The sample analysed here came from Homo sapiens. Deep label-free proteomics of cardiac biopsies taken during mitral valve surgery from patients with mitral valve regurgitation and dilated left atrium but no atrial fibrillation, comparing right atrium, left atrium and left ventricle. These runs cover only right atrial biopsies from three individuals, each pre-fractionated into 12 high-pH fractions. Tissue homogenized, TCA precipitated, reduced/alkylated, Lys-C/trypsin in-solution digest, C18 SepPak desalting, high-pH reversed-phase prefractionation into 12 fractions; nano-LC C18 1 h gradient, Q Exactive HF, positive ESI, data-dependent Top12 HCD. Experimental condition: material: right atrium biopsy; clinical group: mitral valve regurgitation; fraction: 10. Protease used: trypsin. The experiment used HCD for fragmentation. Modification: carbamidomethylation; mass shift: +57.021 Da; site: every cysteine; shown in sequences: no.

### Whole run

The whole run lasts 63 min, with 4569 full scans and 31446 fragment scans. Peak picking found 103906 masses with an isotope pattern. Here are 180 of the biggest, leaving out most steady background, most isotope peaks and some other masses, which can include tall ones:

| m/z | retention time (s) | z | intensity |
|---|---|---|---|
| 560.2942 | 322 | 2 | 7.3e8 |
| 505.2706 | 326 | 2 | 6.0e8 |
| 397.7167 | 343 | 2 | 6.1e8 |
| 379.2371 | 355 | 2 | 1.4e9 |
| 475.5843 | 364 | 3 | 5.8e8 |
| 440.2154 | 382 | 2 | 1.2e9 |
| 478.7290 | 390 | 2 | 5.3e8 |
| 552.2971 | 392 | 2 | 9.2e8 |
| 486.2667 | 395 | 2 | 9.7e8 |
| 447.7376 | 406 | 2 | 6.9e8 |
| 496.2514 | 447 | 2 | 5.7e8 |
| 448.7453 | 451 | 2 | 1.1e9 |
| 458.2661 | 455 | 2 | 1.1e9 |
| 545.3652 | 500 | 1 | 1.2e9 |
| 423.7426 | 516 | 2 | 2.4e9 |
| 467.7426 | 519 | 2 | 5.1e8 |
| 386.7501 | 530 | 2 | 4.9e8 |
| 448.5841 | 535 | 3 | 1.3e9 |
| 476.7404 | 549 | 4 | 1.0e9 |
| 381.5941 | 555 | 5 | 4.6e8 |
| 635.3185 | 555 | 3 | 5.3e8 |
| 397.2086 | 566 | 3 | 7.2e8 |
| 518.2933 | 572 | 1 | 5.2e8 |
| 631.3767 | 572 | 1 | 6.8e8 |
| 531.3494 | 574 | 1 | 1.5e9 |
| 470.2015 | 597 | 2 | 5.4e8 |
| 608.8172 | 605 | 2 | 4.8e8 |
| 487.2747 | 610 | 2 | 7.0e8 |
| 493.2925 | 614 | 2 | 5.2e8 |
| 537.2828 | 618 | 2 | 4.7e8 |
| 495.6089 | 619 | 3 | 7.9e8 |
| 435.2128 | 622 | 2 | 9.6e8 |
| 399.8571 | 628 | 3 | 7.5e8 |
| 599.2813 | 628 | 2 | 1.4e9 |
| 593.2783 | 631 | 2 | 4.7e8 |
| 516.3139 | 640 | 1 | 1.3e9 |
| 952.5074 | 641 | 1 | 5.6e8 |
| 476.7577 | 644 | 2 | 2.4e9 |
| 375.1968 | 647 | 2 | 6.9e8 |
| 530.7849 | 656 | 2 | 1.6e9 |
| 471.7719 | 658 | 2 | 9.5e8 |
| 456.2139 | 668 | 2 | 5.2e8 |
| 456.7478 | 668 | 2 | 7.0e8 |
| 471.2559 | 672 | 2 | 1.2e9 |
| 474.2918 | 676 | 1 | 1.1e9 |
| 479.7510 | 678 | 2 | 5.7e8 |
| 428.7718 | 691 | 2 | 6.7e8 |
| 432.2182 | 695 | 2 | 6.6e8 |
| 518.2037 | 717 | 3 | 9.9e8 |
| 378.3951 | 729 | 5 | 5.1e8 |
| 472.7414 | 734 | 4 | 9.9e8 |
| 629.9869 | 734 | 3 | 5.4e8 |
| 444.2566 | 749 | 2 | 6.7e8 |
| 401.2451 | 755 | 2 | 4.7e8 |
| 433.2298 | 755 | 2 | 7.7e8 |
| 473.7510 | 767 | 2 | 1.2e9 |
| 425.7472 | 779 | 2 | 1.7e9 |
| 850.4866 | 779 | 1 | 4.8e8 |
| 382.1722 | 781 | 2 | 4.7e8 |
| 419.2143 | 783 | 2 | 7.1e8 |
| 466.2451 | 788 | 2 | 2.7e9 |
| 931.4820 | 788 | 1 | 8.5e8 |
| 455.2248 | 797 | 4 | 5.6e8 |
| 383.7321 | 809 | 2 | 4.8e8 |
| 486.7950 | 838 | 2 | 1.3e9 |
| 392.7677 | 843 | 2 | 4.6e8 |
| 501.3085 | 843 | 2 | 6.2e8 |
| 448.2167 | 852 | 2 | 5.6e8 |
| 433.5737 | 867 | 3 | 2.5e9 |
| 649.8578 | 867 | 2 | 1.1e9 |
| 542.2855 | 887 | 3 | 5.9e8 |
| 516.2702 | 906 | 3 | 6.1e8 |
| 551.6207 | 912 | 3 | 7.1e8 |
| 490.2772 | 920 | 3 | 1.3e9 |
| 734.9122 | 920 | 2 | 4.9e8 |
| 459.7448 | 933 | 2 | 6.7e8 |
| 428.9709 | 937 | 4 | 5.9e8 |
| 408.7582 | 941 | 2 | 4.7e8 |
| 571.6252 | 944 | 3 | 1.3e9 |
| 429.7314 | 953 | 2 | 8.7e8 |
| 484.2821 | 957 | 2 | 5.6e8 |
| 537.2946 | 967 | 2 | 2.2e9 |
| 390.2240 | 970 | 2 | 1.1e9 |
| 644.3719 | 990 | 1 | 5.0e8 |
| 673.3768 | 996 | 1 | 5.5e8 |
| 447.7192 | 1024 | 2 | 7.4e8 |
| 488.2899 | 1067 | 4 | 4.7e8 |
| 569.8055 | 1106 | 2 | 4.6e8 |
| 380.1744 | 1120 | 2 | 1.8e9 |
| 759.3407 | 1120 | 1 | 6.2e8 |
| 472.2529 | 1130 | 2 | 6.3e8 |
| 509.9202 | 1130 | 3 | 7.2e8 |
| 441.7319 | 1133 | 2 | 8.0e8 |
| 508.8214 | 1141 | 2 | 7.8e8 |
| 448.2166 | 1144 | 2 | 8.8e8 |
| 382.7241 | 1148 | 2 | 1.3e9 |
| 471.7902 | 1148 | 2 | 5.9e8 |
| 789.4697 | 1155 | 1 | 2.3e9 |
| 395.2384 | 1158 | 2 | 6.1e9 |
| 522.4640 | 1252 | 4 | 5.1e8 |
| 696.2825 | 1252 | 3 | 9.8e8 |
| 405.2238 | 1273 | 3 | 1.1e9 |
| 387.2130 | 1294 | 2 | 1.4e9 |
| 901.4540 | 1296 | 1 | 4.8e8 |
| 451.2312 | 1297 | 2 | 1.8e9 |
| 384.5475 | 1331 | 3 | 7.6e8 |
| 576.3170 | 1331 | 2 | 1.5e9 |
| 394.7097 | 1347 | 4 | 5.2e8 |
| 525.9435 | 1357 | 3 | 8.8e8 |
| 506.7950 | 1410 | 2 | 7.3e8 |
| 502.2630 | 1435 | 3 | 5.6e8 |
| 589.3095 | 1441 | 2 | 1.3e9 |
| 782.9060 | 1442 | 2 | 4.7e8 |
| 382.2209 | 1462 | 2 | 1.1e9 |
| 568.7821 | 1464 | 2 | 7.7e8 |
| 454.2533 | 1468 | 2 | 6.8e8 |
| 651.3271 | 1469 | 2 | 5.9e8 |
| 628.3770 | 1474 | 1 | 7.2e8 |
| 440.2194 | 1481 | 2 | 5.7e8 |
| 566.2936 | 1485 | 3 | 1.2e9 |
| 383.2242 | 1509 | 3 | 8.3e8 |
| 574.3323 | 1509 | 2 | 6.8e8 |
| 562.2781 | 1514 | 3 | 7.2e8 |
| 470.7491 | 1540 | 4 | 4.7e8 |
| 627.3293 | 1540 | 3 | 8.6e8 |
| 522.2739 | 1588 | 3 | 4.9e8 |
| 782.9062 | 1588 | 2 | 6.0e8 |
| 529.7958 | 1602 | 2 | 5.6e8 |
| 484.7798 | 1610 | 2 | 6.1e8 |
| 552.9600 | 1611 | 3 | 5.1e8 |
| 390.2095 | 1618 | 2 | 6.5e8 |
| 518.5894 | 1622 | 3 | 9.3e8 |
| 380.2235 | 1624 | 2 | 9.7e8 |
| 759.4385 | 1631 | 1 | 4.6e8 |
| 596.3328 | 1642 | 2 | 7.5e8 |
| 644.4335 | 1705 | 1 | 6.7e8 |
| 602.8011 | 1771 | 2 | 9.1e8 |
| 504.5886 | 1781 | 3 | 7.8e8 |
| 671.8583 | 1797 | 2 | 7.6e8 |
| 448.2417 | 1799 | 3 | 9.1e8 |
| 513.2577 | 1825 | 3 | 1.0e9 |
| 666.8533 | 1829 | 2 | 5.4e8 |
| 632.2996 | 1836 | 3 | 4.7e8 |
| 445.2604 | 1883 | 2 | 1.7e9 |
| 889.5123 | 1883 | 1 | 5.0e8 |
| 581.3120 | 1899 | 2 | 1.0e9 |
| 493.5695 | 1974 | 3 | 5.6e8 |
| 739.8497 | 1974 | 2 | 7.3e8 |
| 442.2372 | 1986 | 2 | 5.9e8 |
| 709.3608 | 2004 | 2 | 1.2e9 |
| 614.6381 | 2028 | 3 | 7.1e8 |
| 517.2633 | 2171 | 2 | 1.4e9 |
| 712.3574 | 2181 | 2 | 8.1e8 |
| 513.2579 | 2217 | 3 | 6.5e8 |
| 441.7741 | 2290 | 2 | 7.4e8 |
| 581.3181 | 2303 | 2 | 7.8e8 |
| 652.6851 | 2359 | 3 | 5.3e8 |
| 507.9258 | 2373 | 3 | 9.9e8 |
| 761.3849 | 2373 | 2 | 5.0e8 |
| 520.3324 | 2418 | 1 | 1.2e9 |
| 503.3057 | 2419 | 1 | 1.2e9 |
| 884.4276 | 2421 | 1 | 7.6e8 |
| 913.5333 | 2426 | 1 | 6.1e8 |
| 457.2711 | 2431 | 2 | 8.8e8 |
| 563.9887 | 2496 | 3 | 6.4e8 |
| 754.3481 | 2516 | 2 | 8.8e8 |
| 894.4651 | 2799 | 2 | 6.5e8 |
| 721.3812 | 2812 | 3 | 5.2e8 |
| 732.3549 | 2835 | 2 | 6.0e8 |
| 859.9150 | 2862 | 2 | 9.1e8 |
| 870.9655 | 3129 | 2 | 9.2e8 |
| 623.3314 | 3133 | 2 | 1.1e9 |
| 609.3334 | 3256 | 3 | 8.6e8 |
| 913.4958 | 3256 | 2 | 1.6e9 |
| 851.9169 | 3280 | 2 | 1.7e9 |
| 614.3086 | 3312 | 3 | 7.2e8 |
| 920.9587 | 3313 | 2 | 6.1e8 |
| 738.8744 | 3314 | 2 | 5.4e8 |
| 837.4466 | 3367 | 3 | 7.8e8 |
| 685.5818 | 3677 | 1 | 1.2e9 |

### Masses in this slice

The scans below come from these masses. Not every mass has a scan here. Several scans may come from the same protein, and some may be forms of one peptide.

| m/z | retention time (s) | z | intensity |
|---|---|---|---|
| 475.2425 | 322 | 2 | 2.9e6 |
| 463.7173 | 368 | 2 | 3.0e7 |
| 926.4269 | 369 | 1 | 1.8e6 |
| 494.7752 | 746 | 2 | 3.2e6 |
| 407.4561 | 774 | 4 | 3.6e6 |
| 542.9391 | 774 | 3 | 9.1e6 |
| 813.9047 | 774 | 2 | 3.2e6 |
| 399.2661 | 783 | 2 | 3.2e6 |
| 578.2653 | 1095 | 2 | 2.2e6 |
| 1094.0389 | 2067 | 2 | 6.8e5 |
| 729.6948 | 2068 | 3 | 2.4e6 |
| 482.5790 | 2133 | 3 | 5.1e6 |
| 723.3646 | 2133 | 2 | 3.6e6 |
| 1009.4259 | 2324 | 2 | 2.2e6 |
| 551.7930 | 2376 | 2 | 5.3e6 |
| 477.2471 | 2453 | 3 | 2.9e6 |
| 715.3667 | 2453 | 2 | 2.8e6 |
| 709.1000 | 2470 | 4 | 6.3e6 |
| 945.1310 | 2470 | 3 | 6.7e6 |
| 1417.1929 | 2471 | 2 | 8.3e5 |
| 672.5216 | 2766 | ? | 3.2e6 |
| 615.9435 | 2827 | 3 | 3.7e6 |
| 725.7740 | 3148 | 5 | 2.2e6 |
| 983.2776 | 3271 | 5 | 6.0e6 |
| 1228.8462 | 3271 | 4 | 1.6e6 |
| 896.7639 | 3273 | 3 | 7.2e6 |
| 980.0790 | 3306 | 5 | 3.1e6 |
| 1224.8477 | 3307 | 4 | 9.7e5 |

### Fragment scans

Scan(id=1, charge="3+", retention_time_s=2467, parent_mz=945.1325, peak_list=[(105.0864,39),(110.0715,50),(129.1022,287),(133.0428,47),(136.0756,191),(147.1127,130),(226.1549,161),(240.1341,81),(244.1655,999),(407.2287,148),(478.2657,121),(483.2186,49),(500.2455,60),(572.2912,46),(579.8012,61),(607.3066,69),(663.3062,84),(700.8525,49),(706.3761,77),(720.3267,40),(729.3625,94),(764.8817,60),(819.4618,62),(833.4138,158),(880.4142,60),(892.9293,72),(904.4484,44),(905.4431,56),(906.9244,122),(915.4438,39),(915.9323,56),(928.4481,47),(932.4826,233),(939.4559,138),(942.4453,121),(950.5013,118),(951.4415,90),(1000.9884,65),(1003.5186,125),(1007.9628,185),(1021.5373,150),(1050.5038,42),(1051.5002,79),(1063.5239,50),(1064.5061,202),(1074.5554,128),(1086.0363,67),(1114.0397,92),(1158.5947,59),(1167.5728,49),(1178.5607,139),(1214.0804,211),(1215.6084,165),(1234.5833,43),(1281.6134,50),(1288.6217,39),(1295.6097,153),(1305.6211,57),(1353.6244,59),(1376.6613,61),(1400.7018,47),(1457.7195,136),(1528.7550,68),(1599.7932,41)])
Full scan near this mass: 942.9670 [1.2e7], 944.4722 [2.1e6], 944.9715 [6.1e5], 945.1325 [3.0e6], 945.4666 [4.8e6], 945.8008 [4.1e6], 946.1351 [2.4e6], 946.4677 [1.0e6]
Identified fragments: y1 = 147.1127; y2 = 244.1655; y3 = 407.2287; y4 = 478.2657; y5 = 607.3066; y6 = 706.3761; y7 = 819.4618; y8 = 950.5013; y9 = 1021.5373; y10 = 1158.5947; y10++ = 579.8012; y11 = 1215.6084; y13 = 1400.7018; y13++ = 700.8525; y14 = 1457.7195; y14++ = 729.3625; y15 = 1528.7550; y15++ = 764.8817; y16 = 1599.7932; y17++ = 880.4142; y18++ = 915.9323; y20++ = 1000.9884; y22++ = 1086.0363; y23++ = 1167.5728; y26++ = 1288.6217; b5 = 500.2455; b6 = 663.3062; b7 = 720.3267; b8 = 833.4138; b9 = 932.4826; b10 = 1003.5186; b11 = 1074.5554; b12 = 1234.5833; b13 = 1305.6211; b14 = 1376.6613; b19++ = 906.9244; b20++ = 942.4453; b21++ = 1007.9628; b22++ = 1064.5061; b23++ = 1114.0397; b24++ = 1178.5607; b25++ = 1214.0804; b26++ = 1295.6097; y1-H2O = 129.1022; y2-H2O = 226.1549; b2-H2O = 240.1341; b5-NH3 = 483.2186; precursor-NH3+++ = 939.4559; Imm-H = 110.0715; Imm-C(cam) = 133.0428; Imm-Y = 136.0756
Possible peptides:
* KEGGQYGLVAACAAGGQGHAMIVEAYPK, 99%

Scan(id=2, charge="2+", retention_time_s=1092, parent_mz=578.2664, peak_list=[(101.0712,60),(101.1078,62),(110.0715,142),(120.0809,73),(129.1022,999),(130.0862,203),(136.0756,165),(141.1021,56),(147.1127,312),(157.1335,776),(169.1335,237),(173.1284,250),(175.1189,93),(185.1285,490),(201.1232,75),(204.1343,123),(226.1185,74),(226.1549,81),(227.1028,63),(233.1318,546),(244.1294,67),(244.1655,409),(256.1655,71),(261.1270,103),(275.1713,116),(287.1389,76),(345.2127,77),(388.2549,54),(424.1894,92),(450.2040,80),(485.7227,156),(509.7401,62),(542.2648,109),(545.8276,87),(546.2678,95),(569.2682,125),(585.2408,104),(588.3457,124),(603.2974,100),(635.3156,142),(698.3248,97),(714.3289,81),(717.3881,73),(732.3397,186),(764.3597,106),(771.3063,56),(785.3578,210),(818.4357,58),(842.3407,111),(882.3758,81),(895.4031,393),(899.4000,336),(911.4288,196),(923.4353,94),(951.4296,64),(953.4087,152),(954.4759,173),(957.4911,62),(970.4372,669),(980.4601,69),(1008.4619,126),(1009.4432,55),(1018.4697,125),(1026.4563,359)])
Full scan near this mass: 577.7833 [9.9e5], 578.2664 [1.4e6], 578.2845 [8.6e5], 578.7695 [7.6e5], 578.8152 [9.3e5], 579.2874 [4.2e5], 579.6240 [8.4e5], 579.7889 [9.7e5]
Identified fragments: y1 = 147.1127; y2 = 244.1655; y3 = 345.2127; y5 = 603.2974; y6 = 732.3397; y7 = 895.4031; b2 = 261.1270; b3 = 424.1894; y1-H2O = 129.1022; y1-NH3 = 130.0862; y2-H2O = 226.1549; y6-H2O = 714.3289; a2 = 233.1318; precursor-CH4SO++ = 546.2678; Imm-K = 101.1078; Imm-Y = 136.0756
Possible peptides:
* M(ox)LYEEETPK, 99%
Probable co-eluting peptide: KDFESCLGAK, 2+, precursor 577.78. Ions: b2 = 244.1294; y3 = 275.1713; y4 = 388.2549; y6 = 635.3156; y7 = 764.3597; y8 = 911.4288; y9 = 1026.4563

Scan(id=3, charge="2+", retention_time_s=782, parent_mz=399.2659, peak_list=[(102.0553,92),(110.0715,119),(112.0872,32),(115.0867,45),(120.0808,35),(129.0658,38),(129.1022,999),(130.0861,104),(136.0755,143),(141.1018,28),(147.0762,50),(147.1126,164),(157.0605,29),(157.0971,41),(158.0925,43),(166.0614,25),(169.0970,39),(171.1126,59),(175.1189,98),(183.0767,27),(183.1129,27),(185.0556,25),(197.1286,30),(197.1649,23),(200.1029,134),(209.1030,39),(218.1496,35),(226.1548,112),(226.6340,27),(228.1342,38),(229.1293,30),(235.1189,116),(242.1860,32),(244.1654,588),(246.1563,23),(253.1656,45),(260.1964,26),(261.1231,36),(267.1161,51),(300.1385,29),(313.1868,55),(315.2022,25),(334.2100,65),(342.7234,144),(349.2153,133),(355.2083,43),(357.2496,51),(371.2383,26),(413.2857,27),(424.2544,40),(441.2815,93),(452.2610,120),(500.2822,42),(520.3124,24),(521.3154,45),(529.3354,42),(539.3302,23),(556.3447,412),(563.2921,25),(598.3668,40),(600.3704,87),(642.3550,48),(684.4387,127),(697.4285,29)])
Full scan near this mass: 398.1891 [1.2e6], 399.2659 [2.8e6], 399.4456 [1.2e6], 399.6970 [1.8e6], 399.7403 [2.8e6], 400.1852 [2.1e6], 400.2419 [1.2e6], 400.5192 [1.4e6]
Identified fragments: y1 = 147.1126; y2 = 244.1654; y3 = 357.2496; y5 = 556.3447; y6 = 684.4387; y6++ = 342.7234; b2 = 242.1860; b4 = 441.2815; y1-H2O = 129.1022; y1-NH3 = 130.0861; y2-H2O = 226.1548; y6-NH3++ = 334.2100; b4-NH3 = 424.2544; a4 = 413.2857; internal AQI = 313.1868
Possible peptides:
* LKAQIPK, 95%
Probable co-eluting peptide: TPATLAPK, 2+, precursor 399.74. Ions: y3 = 315.2022; y5 = 529.3354; y6 = 600.3704; y7 = 697.4285

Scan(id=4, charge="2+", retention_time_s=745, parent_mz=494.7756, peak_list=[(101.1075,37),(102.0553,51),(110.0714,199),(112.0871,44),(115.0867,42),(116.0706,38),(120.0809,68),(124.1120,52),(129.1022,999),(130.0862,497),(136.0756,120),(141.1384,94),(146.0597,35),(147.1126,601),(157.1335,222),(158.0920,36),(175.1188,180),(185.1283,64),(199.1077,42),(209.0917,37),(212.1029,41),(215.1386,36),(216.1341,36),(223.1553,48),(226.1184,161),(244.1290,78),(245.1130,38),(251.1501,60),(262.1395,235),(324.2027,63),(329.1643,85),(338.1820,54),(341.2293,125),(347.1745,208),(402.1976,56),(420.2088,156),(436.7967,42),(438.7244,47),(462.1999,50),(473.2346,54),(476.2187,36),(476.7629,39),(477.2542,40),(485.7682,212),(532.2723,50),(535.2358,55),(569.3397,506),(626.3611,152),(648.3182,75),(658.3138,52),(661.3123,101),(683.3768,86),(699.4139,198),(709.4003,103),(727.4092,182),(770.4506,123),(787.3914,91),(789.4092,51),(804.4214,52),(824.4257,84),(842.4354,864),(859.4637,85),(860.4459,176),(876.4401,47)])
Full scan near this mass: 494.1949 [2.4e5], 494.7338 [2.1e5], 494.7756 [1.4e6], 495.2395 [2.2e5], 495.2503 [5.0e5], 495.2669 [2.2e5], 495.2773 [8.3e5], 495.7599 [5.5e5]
Identified fragments: y1 = 147.1126; y2 = 262.1395; y4 = 420.2088; y5 = 535.2358; y6 = 648.3182; y7 = 804.4214; b2 = 185.1283; b3 = 341.2293; b5 = 569.3397; b6 = 626.3611; b7 = 727.4092; b8 = 842.4354; y1-H2O = 129.1022; y1-NH3 = 130.0862; y2-H2O = 244.1290; y2-NH3 = 245.1130; y4-H2O = 402.1976; y7-NH3 = 787.3914; b3-NH3 = 324.2027; b7-H2O = 709.4003; b8-H2O = 824.4257; a2 = 157.1335; a7 = 699.4139; precursor-H2O++ = 485.7682; Imm-K = 101.1075; Imm-R-NH3 = 112.0871
Possible peptides:
* AIRIDGTDK, 99%

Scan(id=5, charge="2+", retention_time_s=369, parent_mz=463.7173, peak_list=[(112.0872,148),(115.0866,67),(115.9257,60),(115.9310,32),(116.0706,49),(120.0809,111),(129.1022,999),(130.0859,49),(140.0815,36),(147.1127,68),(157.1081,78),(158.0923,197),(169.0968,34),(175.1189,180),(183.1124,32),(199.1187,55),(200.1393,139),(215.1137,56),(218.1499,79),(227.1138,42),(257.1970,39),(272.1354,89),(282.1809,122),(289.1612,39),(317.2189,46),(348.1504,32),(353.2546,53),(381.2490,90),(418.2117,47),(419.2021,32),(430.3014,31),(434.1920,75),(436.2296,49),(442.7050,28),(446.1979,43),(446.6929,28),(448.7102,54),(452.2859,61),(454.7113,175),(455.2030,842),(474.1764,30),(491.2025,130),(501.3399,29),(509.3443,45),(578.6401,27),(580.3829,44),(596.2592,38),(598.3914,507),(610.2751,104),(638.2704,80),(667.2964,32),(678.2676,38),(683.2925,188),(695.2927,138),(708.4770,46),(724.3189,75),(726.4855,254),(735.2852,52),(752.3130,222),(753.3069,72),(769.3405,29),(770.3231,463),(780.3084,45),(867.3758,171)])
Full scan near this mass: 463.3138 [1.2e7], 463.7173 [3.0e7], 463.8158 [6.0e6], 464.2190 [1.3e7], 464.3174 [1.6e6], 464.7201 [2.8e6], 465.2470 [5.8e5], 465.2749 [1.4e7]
Identified fragments: y1 = 175.1189; y3 = 289.1612; y4 = 436.2296; y5 = 596.2592; y6 = 683.2925; y7 = 770.3231; b4 = 491.2025; b5 = 638.2704; b6 = 695.2927; b6++ = 348.1504; b7 = 752.3130; y1-H2O = 157.1081; y1-NH3 = 158.0923; y2-NH3 = 215.1137; y3-NH3 = 272.1354; y4-NH3 = 419.2021; b2-NH3 = 227.1138; b4-NH3 = 474.1764; b6-NH3 = 678.2676; b7-NH3 = 735.2852; a5 = 610.2751; a6 = 667.2964; a7 = 724.3189; precursor-H2O++ = 454.7113; precursor-NH3++ = 455.2030; Imm-R-NH3 = 112.0872; Imm-F = 120.0809
Possible peptides:
* RSSCFGGR, 99%
Probable co-eluting peptide: AKKPALVAK, 2+, precursor 463.31. Ions: y1 = 147.1127; b2 = 200.1393; y2 = 218.1499; y3 = 317.2189; y4 = 430.3014; y5 = 501.3399; y6 = 598.3914; b7 = 708.4770; y7 = 726.4855

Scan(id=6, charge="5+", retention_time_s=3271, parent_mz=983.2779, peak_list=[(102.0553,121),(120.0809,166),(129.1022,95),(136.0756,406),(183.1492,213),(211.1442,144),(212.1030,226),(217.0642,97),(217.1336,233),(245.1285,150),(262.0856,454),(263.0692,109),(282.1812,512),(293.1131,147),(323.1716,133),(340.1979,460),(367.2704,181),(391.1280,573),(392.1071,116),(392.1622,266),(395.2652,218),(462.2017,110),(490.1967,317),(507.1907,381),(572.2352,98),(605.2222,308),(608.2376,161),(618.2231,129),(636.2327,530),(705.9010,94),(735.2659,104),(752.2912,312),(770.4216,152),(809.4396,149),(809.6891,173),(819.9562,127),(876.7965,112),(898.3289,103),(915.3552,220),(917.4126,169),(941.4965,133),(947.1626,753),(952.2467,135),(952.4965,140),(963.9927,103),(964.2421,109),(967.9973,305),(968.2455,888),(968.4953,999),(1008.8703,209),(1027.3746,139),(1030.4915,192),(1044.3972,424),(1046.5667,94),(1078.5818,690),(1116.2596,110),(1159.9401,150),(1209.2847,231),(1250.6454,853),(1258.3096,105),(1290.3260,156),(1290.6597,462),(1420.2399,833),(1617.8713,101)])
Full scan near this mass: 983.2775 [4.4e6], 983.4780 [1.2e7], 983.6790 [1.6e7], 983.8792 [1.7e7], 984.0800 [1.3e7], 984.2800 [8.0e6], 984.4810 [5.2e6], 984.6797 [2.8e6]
Identified fragments: y11++ = 705.9010; y12++ = 770.4216; y13++ = 819.9562; y20++ = 1250.6454; y21+++ = 876.7965; y23++ = 1420.2399; y23+++ = 947.1626; y27+++ = 1078.5818; y29+++ = 1159.9401; y32+++ = 1290.3260; b2 = 262.0856; b3 = 391.1280; b4 = 490.1967; b5 = 605.2222; b6 = 752.2912; b7 = 915.3552; b8 = 1044.3972; b6-NH3 = 735.2659; b7-NH3 = 898.3289; b8-NH3 = 1027.3746; a4 = 462.2017; internal PI-CO = 183.1492; internal PI = 211.1442; internal PN = 212.1030; internal PF-CO = 217.1336; internal PF = 245.1285; internal M(ox)D = 263.0692; internal PIA = 282.1812; internal YE = 293.1131; internal PNK = 340.1979; internal PFM(ox) = 392.1622; internal PIAI = 395.2652; internal PFM(ox)D = 507.1907; internal PFM(ox)DE = 636.2327; Imm-E = 102.0553; Imm-F = 120.0809; Imm-Y = 136.0756; y32+++ isotope = 1290.6597
Possible peptides:
* M(ox)NEVDFYEPFM(ox)DEPIAIPNKPYTEEELVEFVKEHQRPTLR, 90%

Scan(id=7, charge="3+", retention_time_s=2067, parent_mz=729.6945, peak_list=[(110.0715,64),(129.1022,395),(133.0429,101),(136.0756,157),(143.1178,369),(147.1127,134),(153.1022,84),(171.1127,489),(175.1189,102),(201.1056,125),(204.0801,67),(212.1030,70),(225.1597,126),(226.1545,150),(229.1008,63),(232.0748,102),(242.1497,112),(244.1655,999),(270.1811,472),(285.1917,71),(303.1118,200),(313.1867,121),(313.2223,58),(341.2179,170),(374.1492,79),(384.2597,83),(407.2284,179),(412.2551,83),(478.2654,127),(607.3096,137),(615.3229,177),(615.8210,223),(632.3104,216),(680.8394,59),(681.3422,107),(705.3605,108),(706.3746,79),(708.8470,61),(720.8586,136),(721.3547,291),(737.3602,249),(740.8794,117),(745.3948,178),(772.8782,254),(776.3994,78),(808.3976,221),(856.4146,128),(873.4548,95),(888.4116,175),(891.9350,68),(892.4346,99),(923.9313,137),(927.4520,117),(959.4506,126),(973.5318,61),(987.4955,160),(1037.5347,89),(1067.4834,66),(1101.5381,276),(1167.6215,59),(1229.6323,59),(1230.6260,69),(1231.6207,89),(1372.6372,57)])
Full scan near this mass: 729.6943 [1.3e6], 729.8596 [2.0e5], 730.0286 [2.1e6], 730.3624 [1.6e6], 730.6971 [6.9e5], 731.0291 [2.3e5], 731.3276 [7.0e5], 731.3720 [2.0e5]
Relative to scan 1, the neutral mass is about 646.31 Da lighter. Shared peaks include scan 1's y1, y2, y3, y4, y5 and y6.
Identified fragments: y1 = 147.1127; y2 = 244.1655; y3 = 407.2284; y4 = 478.2654; y5 = 607.3096; y6 = 706.3746; y9 = 1037.5347; y11 = 1231.6207; y13++ = 708.8470; y14++ = 737.3602; y15++ = 772.8782; y16++ = 808.3976; y17++ = 888.4116; y18++ = 923.9313; y19++ = 959.4506; b2 = 171.1127; b3 = 270.1811; b4 = 341.2179; b5 = 412.2551; y1-H2O = 129.1022; y2-H2O = 226.1545; y9-CH4SO = 973.5318; y11-CH4SO = 1167.6215; y14-CH4SO++ = 705.3605; y15-CH4SO++ = 740.8794; y16-CH4SO++ = 776.3994; y17-CH4SO++ = 856.4146; y18-CH4SO++ = 891.9350; y19-CH4SO++ = 927.4520; b2-H2O = 153.1022; a2 = 143.1178; a4 = 313.2223; a5 = 384.2597; internal AC-CO = 204.0801; internal AC = 232.0748; internal VAA = 242.1497; internal AAC = 303.1118; internal AACA = 374.1492; Imm-H = 110.0715; Imm-C(cam) = 133.0429; Imm-Y = 136.0756; y18-CH4SO++ isotope = 892.4346
Possible peptides:
* GLVAACAAGGQGHAM(ox)IVEAYPK, 99%

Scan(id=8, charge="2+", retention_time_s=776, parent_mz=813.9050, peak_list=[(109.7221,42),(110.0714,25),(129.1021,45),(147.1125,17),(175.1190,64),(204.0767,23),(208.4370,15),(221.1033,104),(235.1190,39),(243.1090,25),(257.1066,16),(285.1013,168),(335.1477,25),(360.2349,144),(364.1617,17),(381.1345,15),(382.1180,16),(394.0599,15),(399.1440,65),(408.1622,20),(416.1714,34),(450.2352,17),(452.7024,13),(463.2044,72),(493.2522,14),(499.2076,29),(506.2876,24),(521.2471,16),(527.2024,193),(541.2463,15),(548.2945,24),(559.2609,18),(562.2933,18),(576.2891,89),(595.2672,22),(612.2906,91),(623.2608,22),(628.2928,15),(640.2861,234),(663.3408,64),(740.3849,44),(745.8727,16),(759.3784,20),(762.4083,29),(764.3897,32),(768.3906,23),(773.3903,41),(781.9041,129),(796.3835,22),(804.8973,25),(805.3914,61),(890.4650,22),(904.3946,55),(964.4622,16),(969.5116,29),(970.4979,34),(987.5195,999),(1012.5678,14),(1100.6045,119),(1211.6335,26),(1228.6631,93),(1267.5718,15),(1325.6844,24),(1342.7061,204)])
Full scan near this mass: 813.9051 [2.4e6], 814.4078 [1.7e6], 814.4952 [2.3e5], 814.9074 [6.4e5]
Identified fragments: y1 = 175.1190; y3 = 360.2349; y5 = 562.2933; y6 = 663.3408; y7 = 762.4083; y8 = 890.4650; y9 = 987.5195; y10 = 1100.6045; y11 = 1228.6631; y12 = 1342.7061; y13++ = 740.3849; b2 = 285.1013; b3 = 399.1440; b4 = 527.2024; b5 = 640.2861; b8 = 964.4622; b11 = 1267.5718; y9-H2O = 969.5116; y9-NH3 = 970.4979; y11-NH3 = 1211.6335; y12-NH3 = 1325.6844; b2-CH4SO = 221.1033; b3-CH4SO = 335.1477; b3-H2O = 381.1345; b3-NH3 = 382.1180; b4-CH4SO = 463.2044; b5-CH4SO = 576.2891; b5-NH3 = 623.2608; a2 = 257.1066; a4 = 499.2076; a5 = 612.2906; precursor-CH4SO++ = 781.9041; precursor-H2O++ = 804.8973; precursor-NH3++ = 805.3914; internal NQ = 243.1090; internal HNQI = 493.2522; internal PQVTSD = 628.2928; Imm-H = 110.0714
Possible peptides:
* M(ox)HNQIPQVTSDGKR, 99%

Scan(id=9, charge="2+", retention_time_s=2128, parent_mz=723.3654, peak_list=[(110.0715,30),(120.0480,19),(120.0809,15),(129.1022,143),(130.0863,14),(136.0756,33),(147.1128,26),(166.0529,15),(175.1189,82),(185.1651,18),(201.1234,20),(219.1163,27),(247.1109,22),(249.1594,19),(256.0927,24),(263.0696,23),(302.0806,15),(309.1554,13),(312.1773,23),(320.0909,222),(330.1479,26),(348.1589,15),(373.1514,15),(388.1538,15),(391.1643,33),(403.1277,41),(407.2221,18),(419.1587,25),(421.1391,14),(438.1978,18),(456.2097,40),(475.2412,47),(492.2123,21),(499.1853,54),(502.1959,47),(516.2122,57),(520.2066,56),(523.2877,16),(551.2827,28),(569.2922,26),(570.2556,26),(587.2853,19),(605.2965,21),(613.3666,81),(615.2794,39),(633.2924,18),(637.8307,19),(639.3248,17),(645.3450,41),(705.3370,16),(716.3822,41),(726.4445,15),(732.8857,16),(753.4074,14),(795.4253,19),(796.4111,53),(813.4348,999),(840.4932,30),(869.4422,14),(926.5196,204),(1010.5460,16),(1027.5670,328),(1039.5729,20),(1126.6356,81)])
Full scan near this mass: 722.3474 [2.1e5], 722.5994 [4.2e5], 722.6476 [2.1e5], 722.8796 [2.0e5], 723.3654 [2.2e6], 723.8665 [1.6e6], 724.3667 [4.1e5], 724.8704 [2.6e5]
Identified fragments: y1 = 175.1189; y2 = 312.1773; y3 = 475.2412; y5 = 645.3450; y6 = 716.3822; y7 = 813.4348; y7++ = 407.2221; y8 = 926.5196; y9 = 1027.5670; y10 = 1126.6356; b3 = 320.0909; b4 = 419.1587; b5 = 520.2066; b6 = 633.2924; y7-NH3 = 796.4111; y9-NH3 = 1010.5460; b3-CH4SO = 256.0927; b3-H2O = 302.0806; b5-CH4SO = 456.2097; b5-H2O = 502.1959; b6-CH4SO = 569.2922; b6-H2O = 615.2794; a4 = 391.1643; a5 = 492.2123; a6 = 605.2965; internal VT = 201.1234; internal M(ox)V-CO = 219.1163; internal M(ox)V = 247.1109; internal DM(ox) = 263.0696; internal M(ox)VT-H2O = 330.1479; internal M(ox)VT = 348.1589; internal PAGIYH = 639.3248; Imm-H = 110.0715; Imm-Y = 136.0756
Possible peptides:
* GDM(ox)VTLPAGIYHR, 99%

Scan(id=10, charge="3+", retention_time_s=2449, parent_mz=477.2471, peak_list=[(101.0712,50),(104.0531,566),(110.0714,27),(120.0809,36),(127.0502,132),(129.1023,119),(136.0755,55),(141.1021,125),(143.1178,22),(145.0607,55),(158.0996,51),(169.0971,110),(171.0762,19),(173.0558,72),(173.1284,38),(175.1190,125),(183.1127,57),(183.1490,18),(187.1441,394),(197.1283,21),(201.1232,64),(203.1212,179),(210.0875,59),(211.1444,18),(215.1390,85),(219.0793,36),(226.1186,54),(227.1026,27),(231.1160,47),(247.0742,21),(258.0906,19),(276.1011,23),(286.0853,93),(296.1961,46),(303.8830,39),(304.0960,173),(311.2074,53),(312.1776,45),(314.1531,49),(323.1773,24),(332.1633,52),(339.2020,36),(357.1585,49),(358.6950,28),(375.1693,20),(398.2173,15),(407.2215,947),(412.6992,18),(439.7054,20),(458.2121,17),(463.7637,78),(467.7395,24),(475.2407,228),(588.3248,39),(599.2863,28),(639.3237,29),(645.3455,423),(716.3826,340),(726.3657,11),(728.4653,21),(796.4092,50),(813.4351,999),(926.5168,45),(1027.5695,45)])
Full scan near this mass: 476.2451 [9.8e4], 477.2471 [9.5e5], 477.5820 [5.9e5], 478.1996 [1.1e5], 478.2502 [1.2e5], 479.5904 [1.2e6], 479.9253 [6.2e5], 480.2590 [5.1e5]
Against scan 9, the neutral mass is about 16.00 Da lighter. The peaks in common include scan 9's y2, y3, y5, y6, y7, y7++, y8 and y9. Shifted by that mass: that scan's b3 to 304.0960.
Identified fragments: y1 = 175.1190; y2 = 312.1776; y3 = 475.2407; y4 = 588.3248; y5 = 645.3455; y5++ = 323.1773; y6 = 716.3826; y6++ = 358.6950; y7 = 813.4351; y7++ = 407.2215; y8 = 926.5168; y8++ = 463.7637; y9 = 1027.5695; b2 = 173.0558; b3 = 304.0960; y3-NH3 = 458.2121; y7-NH3 = 796.4092; b3-H2O = 286.0853; b6-H2O = 599.2863; a2 = 145.0607; a3 = 276.1011; internal PA-CO = 141.1021; internal PA = 169.0971; internal VT-CO = 173.1284; internal VT-H2O = 183.1127; internal LP-CO = 183.1490; internal TL-CO = 187.1441; internal TL-H2O = 197.1283; internal VT = 201.1232; internal MV-CO = 203.1212; internal LP = 211.1444; internal TL = 215.1390; internal DM-CO = 219.0793; internal PAG = 226.1186; internal MV = 231.1160; internal DM = 247.0742; internal MVT-H2O = 314.1531; internal MVT = 332.1633; internal LPAG = 339.2020; internal PAGIYH = 639.3237; Imm-M = 104.0531; Imm-H = 110.0714; Imm-Y = 136.0755
Possible peptides:
* GDMVTLPAGIYHR, 99%

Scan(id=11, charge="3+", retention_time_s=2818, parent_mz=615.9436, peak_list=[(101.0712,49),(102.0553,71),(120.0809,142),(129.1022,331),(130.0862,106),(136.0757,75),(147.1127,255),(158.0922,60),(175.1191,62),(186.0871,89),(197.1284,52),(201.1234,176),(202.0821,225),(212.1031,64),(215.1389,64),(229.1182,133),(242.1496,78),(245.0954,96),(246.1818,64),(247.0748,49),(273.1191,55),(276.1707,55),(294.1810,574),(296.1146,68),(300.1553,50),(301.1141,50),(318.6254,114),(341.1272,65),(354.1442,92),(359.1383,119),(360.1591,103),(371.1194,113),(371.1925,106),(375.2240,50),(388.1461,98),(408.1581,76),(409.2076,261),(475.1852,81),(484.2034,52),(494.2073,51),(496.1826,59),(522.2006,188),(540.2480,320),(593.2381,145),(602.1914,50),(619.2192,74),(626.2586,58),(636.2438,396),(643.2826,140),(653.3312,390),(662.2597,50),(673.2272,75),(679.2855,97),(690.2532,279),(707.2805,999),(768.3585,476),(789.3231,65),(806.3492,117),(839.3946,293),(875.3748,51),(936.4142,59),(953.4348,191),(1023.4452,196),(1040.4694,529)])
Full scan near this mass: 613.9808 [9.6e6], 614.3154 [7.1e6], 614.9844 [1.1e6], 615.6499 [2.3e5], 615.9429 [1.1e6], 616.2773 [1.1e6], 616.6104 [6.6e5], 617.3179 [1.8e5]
Identified fragments: y1 = 147.1127; y2 = 294.1810; y3 = 409.2076; y4 = 540.2480; y5 = 653.3312; y6 = 768.3585; y7 = 839.3946; y8 = 953.4348; y9 = 1040.4694; b2 = 212.1031; b3 = 359.1383; b4 = 522.2006; b5 = 636.2438; b6 = 707.2805; b7 = 806.3492; y1-H2O = 129.1022; y1-NH3 = 130.0862; y2-H2O = 276.1707; y8-NH3 = 936.4142; y9-NH3 = 1023.4452; b3-H2O = 341.1272; b5-NH3 = 619.2192; b6-CH4SO = 643.2826; b6-NH3 = 690.2532; b7-NH3 = 789.3231; b8-H2O = 875.3748; a4 = 494.2073; a6 = 679.2855; internal NA-CO = 158.0922; internal NA = 186.0871; internal DL-CO = 201.1234; internal SN = 202.0821; internal DL = 229.1182; internal PM(ox) = 245.0954; internal MD = 247.0748; internal SNA = 273.1191; internal ADL = 300.1553; internal NAD = 301.1141; internal DLM = 360.1591; internal SNAD = 388.1461; internal PM(ox)Y = 408.1581; internal DLMD = 475.1852; internal M(ox)YNA = 496.1826; internal PM(ox)YNA = 593.2381; Imm-F = 120.0809; Imm-Y = 136.0757
Possible peptides:
* NPM(ox)YNAVSNADLMDFK, 98%

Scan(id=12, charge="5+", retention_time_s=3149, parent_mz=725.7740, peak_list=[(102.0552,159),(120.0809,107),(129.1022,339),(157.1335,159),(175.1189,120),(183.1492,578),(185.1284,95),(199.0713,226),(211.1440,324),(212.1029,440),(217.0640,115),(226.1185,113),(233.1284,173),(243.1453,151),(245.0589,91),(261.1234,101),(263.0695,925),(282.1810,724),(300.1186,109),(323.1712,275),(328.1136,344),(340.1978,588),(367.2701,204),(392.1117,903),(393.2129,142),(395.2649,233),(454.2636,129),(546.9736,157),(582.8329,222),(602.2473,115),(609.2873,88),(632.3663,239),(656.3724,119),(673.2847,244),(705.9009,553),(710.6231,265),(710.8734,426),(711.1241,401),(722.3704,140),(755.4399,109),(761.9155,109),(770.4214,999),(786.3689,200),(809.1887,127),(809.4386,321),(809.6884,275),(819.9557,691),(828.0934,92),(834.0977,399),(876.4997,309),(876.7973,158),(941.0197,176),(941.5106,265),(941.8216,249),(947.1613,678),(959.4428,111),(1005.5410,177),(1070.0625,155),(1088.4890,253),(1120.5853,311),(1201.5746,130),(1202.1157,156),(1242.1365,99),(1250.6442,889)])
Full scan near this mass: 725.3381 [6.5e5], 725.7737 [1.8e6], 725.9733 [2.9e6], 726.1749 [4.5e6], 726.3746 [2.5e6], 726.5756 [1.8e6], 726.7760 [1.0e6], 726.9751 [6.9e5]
Relative to scan 6, this peptide measures about 1287.52 Da lighter. The peaks in common include scan 6's y11++, y12++, y13++, y20++, y21+++ and y23+++.
Identified fragments: y1 = 175.1189; y7++ = 454.2636; y9++ = 582.8329; y10++ = 632.3663; y11++ = 705.9009; y12++ = 770.4214; y13++ = 819.9557; y13+++ = 546.9736; y14++ = 876.4997; y15++ = 941.0197; y16++ = 1005.5410; y17++ = 1070.0625; y18++ = 1120.5853; y19++ = 1202.1157; y20++ = 1250.6442; y20+++ = 834.0977; y21+++ = 876.7973; y23+++ = 947.1613; b2 = 263.0695; b3 = 392.1117; b5 = 602.2473; b6 = 673.2847; b7 = 786.3689; y12-NH3++ = 761.9155; y20-NH3++ = 1242.1365; b2-CH4SO = 199.0713; b2-H2O = 245.0589; b3-CH4SO = 328.1136; b6-CH4SO = 609.2873; precursor-NH3^5 = 722.3704; internal IA-CO = 157.1335; internal PI-CO = 183.1492; internal IA = 185.1284; internal PI = 211.1440; internal PN = 212.1029; internal PY-CO = 233.1284; internal NK = 243.1453; internal PY = 261.1234; internal PIA = 282.1810; internal PNK = 340.1978; internal PIAI = 395.2649; Imm-E = 102.0552; Imm-F = 120.0809
Possible peptides:
* M(ox)DEPIAIPNKPYTEEELVEFVKEHQRPTLR, 99%

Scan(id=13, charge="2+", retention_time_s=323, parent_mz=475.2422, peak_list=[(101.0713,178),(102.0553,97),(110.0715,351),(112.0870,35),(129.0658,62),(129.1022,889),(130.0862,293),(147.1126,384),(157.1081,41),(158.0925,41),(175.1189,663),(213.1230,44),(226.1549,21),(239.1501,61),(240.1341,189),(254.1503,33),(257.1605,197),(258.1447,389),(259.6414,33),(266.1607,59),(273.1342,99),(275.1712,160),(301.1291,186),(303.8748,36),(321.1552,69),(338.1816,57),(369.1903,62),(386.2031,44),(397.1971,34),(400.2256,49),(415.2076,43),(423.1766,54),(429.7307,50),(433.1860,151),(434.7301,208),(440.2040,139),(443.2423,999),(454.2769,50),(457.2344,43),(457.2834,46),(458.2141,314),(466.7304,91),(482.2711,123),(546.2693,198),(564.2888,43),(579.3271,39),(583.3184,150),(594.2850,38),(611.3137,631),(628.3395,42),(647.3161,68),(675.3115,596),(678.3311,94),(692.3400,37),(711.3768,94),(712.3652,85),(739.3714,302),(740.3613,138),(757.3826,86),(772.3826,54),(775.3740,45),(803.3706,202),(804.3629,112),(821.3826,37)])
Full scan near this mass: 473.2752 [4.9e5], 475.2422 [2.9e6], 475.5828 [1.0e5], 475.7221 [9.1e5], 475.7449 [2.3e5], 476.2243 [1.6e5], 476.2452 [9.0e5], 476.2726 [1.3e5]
Identified fragments: y1 = 147.1126; y2 = 275.1712; b3 = 433.1860; b4 = 546.2693; b5 = 675.3115; b6 = 803.3706; y1-H2O = 129.1022; y1-NH3 = 130.0862; y2-H2O = 257.1605; y2-NH3 = 258.1447; y3-H2O = 386.2031; b3-CH4SO = 369.1903; b4-CH4SO = 482.2711; b5-CH4SO = 611.3137; b6-CH4SO = 739.3714; a5 = 647.3161; a6 = 775.3740; precursor-CH4SO++ = 443.2423; precursor-NH3++ = 466.7304; Imm-Q = 101.0713; Imm-E = 102.0553; Imm-R-NH3 = 112.0870
Possible peptides:
* RM(ox)ELEQK, 99%

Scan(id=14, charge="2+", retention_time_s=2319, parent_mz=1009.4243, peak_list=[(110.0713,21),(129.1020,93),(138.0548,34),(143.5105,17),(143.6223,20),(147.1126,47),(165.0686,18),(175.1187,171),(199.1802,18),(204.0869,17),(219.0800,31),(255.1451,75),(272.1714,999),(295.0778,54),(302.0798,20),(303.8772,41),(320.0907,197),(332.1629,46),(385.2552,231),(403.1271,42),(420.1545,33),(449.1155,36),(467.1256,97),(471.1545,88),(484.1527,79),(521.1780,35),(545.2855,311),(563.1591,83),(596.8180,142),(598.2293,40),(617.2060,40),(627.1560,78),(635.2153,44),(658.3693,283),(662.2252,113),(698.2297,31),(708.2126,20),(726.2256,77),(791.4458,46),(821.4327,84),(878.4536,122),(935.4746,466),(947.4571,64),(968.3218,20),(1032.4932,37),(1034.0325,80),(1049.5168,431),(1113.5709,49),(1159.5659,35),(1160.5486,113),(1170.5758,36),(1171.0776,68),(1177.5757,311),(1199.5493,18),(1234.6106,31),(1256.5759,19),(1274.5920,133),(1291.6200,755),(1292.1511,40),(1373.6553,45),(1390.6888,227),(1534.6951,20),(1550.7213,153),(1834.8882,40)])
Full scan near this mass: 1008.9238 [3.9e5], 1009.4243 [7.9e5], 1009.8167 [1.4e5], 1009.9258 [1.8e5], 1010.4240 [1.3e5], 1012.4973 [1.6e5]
Identified fragments: nothing assigned
Possible peptides: no peptide assigned

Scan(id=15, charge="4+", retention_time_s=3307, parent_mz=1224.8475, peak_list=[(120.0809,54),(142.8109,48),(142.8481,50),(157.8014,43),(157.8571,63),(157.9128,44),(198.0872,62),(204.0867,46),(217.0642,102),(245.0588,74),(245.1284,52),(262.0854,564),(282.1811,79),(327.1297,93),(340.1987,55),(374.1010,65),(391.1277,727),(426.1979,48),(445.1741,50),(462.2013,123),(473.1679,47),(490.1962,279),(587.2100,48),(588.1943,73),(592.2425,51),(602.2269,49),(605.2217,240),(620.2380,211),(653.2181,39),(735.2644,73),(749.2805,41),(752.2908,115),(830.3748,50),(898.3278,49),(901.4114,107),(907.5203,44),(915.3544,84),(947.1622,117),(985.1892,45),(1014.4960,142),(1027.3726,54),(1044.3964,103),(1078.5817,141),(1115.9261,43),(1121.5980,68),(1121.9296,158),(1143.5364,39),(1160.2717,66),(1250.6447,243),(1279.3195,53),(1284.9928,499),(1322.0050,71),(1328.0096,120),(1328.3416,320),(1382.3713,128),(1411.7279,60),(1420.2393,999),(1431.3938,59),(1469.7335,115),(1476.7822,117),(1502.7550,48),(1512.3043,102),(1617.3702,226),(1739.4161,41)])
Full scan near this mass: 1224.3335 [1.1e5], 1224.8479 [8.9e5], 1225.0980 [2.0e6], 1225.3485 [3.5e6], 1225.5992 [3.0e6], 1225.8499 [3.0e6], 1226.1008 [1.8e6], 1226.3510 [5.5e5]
Relative to scan 6, the neutral mass is about 15.99 Da lighter. Recurring here: scan 6's b5, b6, b7, b8, y20++, y23++, y23+++ and y27+++. Moved by the same mass, divided by the ion's charge: scan 6's y32+++ to 1284.9928.
Identified fragments: y7 = 907.5203; y20++ = 1250.6447; y23++ = 1420.2393; y23+++ = 947.1622; y24++ = 1476.7822; y25++ = 1512.3043; y27++ = 1617.3702; y27+++ = 1078.5817; y28+++ = 1121.5980; y29++ = 1739.4161; y32+++ = 1284.9928; y33+++ = 1328.0096; y34+++ = 1382.3713; y35+++ = 1431.3938; y36+++ = 1469.7335; y37+++ = 1502.7550; b2 = 262.0854; b3 = 391.1277; b4 = 490.1962; b5 = 605.2217; b6 = 752.2908; b7 = 915.3544; b8 = 1044.3964; y23-NH3++ = 1411.7279; b2-CH4SO = 198.0872; b2-NH3 = 245.0588; b3-CH4SO = 327.1297; b3-NH3 = 374.1010; b4-CH4SO = 426.1979; b4-NH3 = 473.1679; b5-H2O = 587.2100; b5-NH3 = 588.1943; b6-NH3 = 735.2644; b7-NH3 = 898.3278; b8-NH3 = 1027.3726; a4 = 462.2013; internal PF = 245.1284; internal PIA = 282.1811; internal PNK = 340.1987; internal PFMDE = 620.2380; Imm-F = 120.0809; y28+++ isotope = 1121.9296; y33+++ isotope = 1328.3416
Possible peptides:
* M(ox)NEVDFYEPFMDEPIAIPNKPYTEEELVEFVKEHQRPTLR, 90%

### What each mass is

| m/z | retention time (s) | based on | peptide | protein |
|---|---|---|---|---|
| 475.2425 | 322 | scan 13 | RM(ox)ELEQK | GRAMD4 |
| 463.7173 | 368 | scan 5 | RSSCFGGR | NPPA |
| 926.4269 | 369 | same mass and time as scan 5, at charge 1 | RSSCFGGR | NPPA |
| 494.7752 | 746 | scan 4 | AIRIDGTDK | TOR1AIP1 |
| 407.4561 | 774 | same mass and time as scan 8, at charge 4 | M(ox)HNQIPQVTSDGKR | DDX1 |
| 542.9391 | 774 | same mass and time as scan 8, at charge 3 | M(ox)HNQIPQVTSDGKR | DDX1 |
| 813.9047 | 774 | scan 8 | M(ox)HNQIPQVTSDGKR | DDX1 |
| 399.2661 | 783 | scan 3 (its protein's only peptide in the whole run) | LKAQIPK | DCUN1D1 (rests on one peptide) |
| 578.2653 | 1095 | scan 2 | M(ox)LYEEETPK | PPP1R12B |
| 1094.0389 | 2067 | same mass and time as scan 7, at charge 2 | GLVAACAAGGQGHAM(ox)IVEAYPK | HADHB |
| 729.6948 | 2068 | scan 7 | GLVAACAAGGQGHAM(ox)IVEAYPK | HADHB |
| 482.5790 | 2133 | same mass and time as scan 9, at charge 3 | GDM(ox)VTLPAGIYHR | ADI1 |
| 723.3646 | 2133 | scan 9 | GDM(ox)VTLPAGIYHR | ADI1 |
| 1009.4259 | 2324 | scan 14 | unassigned | - |
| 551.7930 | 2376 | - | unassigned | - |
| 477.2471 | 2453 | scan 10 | GDMVTLPAGIYHR | ADI1 |
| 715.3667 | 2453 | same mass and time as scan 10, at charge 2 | GDMVTLPAGIYHR | ADI1 |
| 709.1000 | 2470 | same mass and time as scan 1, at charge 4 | KEGGQYGLVAACAAGGQGHAMIVEAYPK | HADHB |
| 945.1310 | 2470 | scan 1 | KEGGQYGLVAACAAGGQGHAMIVEAYPK | HADHB |
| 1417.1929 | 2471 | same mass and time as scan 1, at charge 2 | KEGGQYGLVAACAAGGQGHAMIVEAYPK | HADHB |
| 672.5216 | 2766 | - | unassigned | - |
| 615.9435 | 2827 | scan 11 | NPM(ox)YNAVSNADLMDFK | NPPA |
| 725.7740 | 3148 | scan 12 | M(ox)DEPIAIPNKPYTEEELVEFVKEHQRPTLR | CASQ2 |
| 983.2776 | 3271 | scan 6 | M(ox)NEVDFYEPFM(ox)DEPIAIPNKPYTEEELVEFVKEHQRPTLR | CASQ2 |
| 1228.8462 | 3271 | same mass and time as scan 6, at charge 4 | M(ox)NEVDFYEPFM(ox)DEPIAIPNKPYTEEELVEFVKEHQRPTLR | CASQ2 |
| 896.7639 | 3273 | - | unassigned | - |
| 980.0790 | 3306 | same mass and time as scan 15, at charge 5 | M(ox)NEVDFYEPFMDEPIAIPNKPYTEEELVEFVKEHQRPTLR | CASQ2 |
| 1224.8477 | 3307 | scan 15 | M(ox)NEVDFYEPFMDEPIAIPNKPYTEEELVEFVKEHQRPTLR | CASQ2 |

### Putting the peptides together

- Scans 1 and 7: 2 peptides of Trifunctional enzyme subunit beta, mitochondrial (HADHB, P55084). These scans cover residues 447-474 of its 474 residues.
- Scans 5 and 11: 2 peptides of Natriuretic peptides A (NPPA, P01160). These scans cover residues 26-41 and 127-134 of its 151 residues.
- Scans 6, 12 and 15: 2 peptides of Calsequestrin-2 (CASQ2, O14958). These scans cover residues 211-250 of its 399 residues.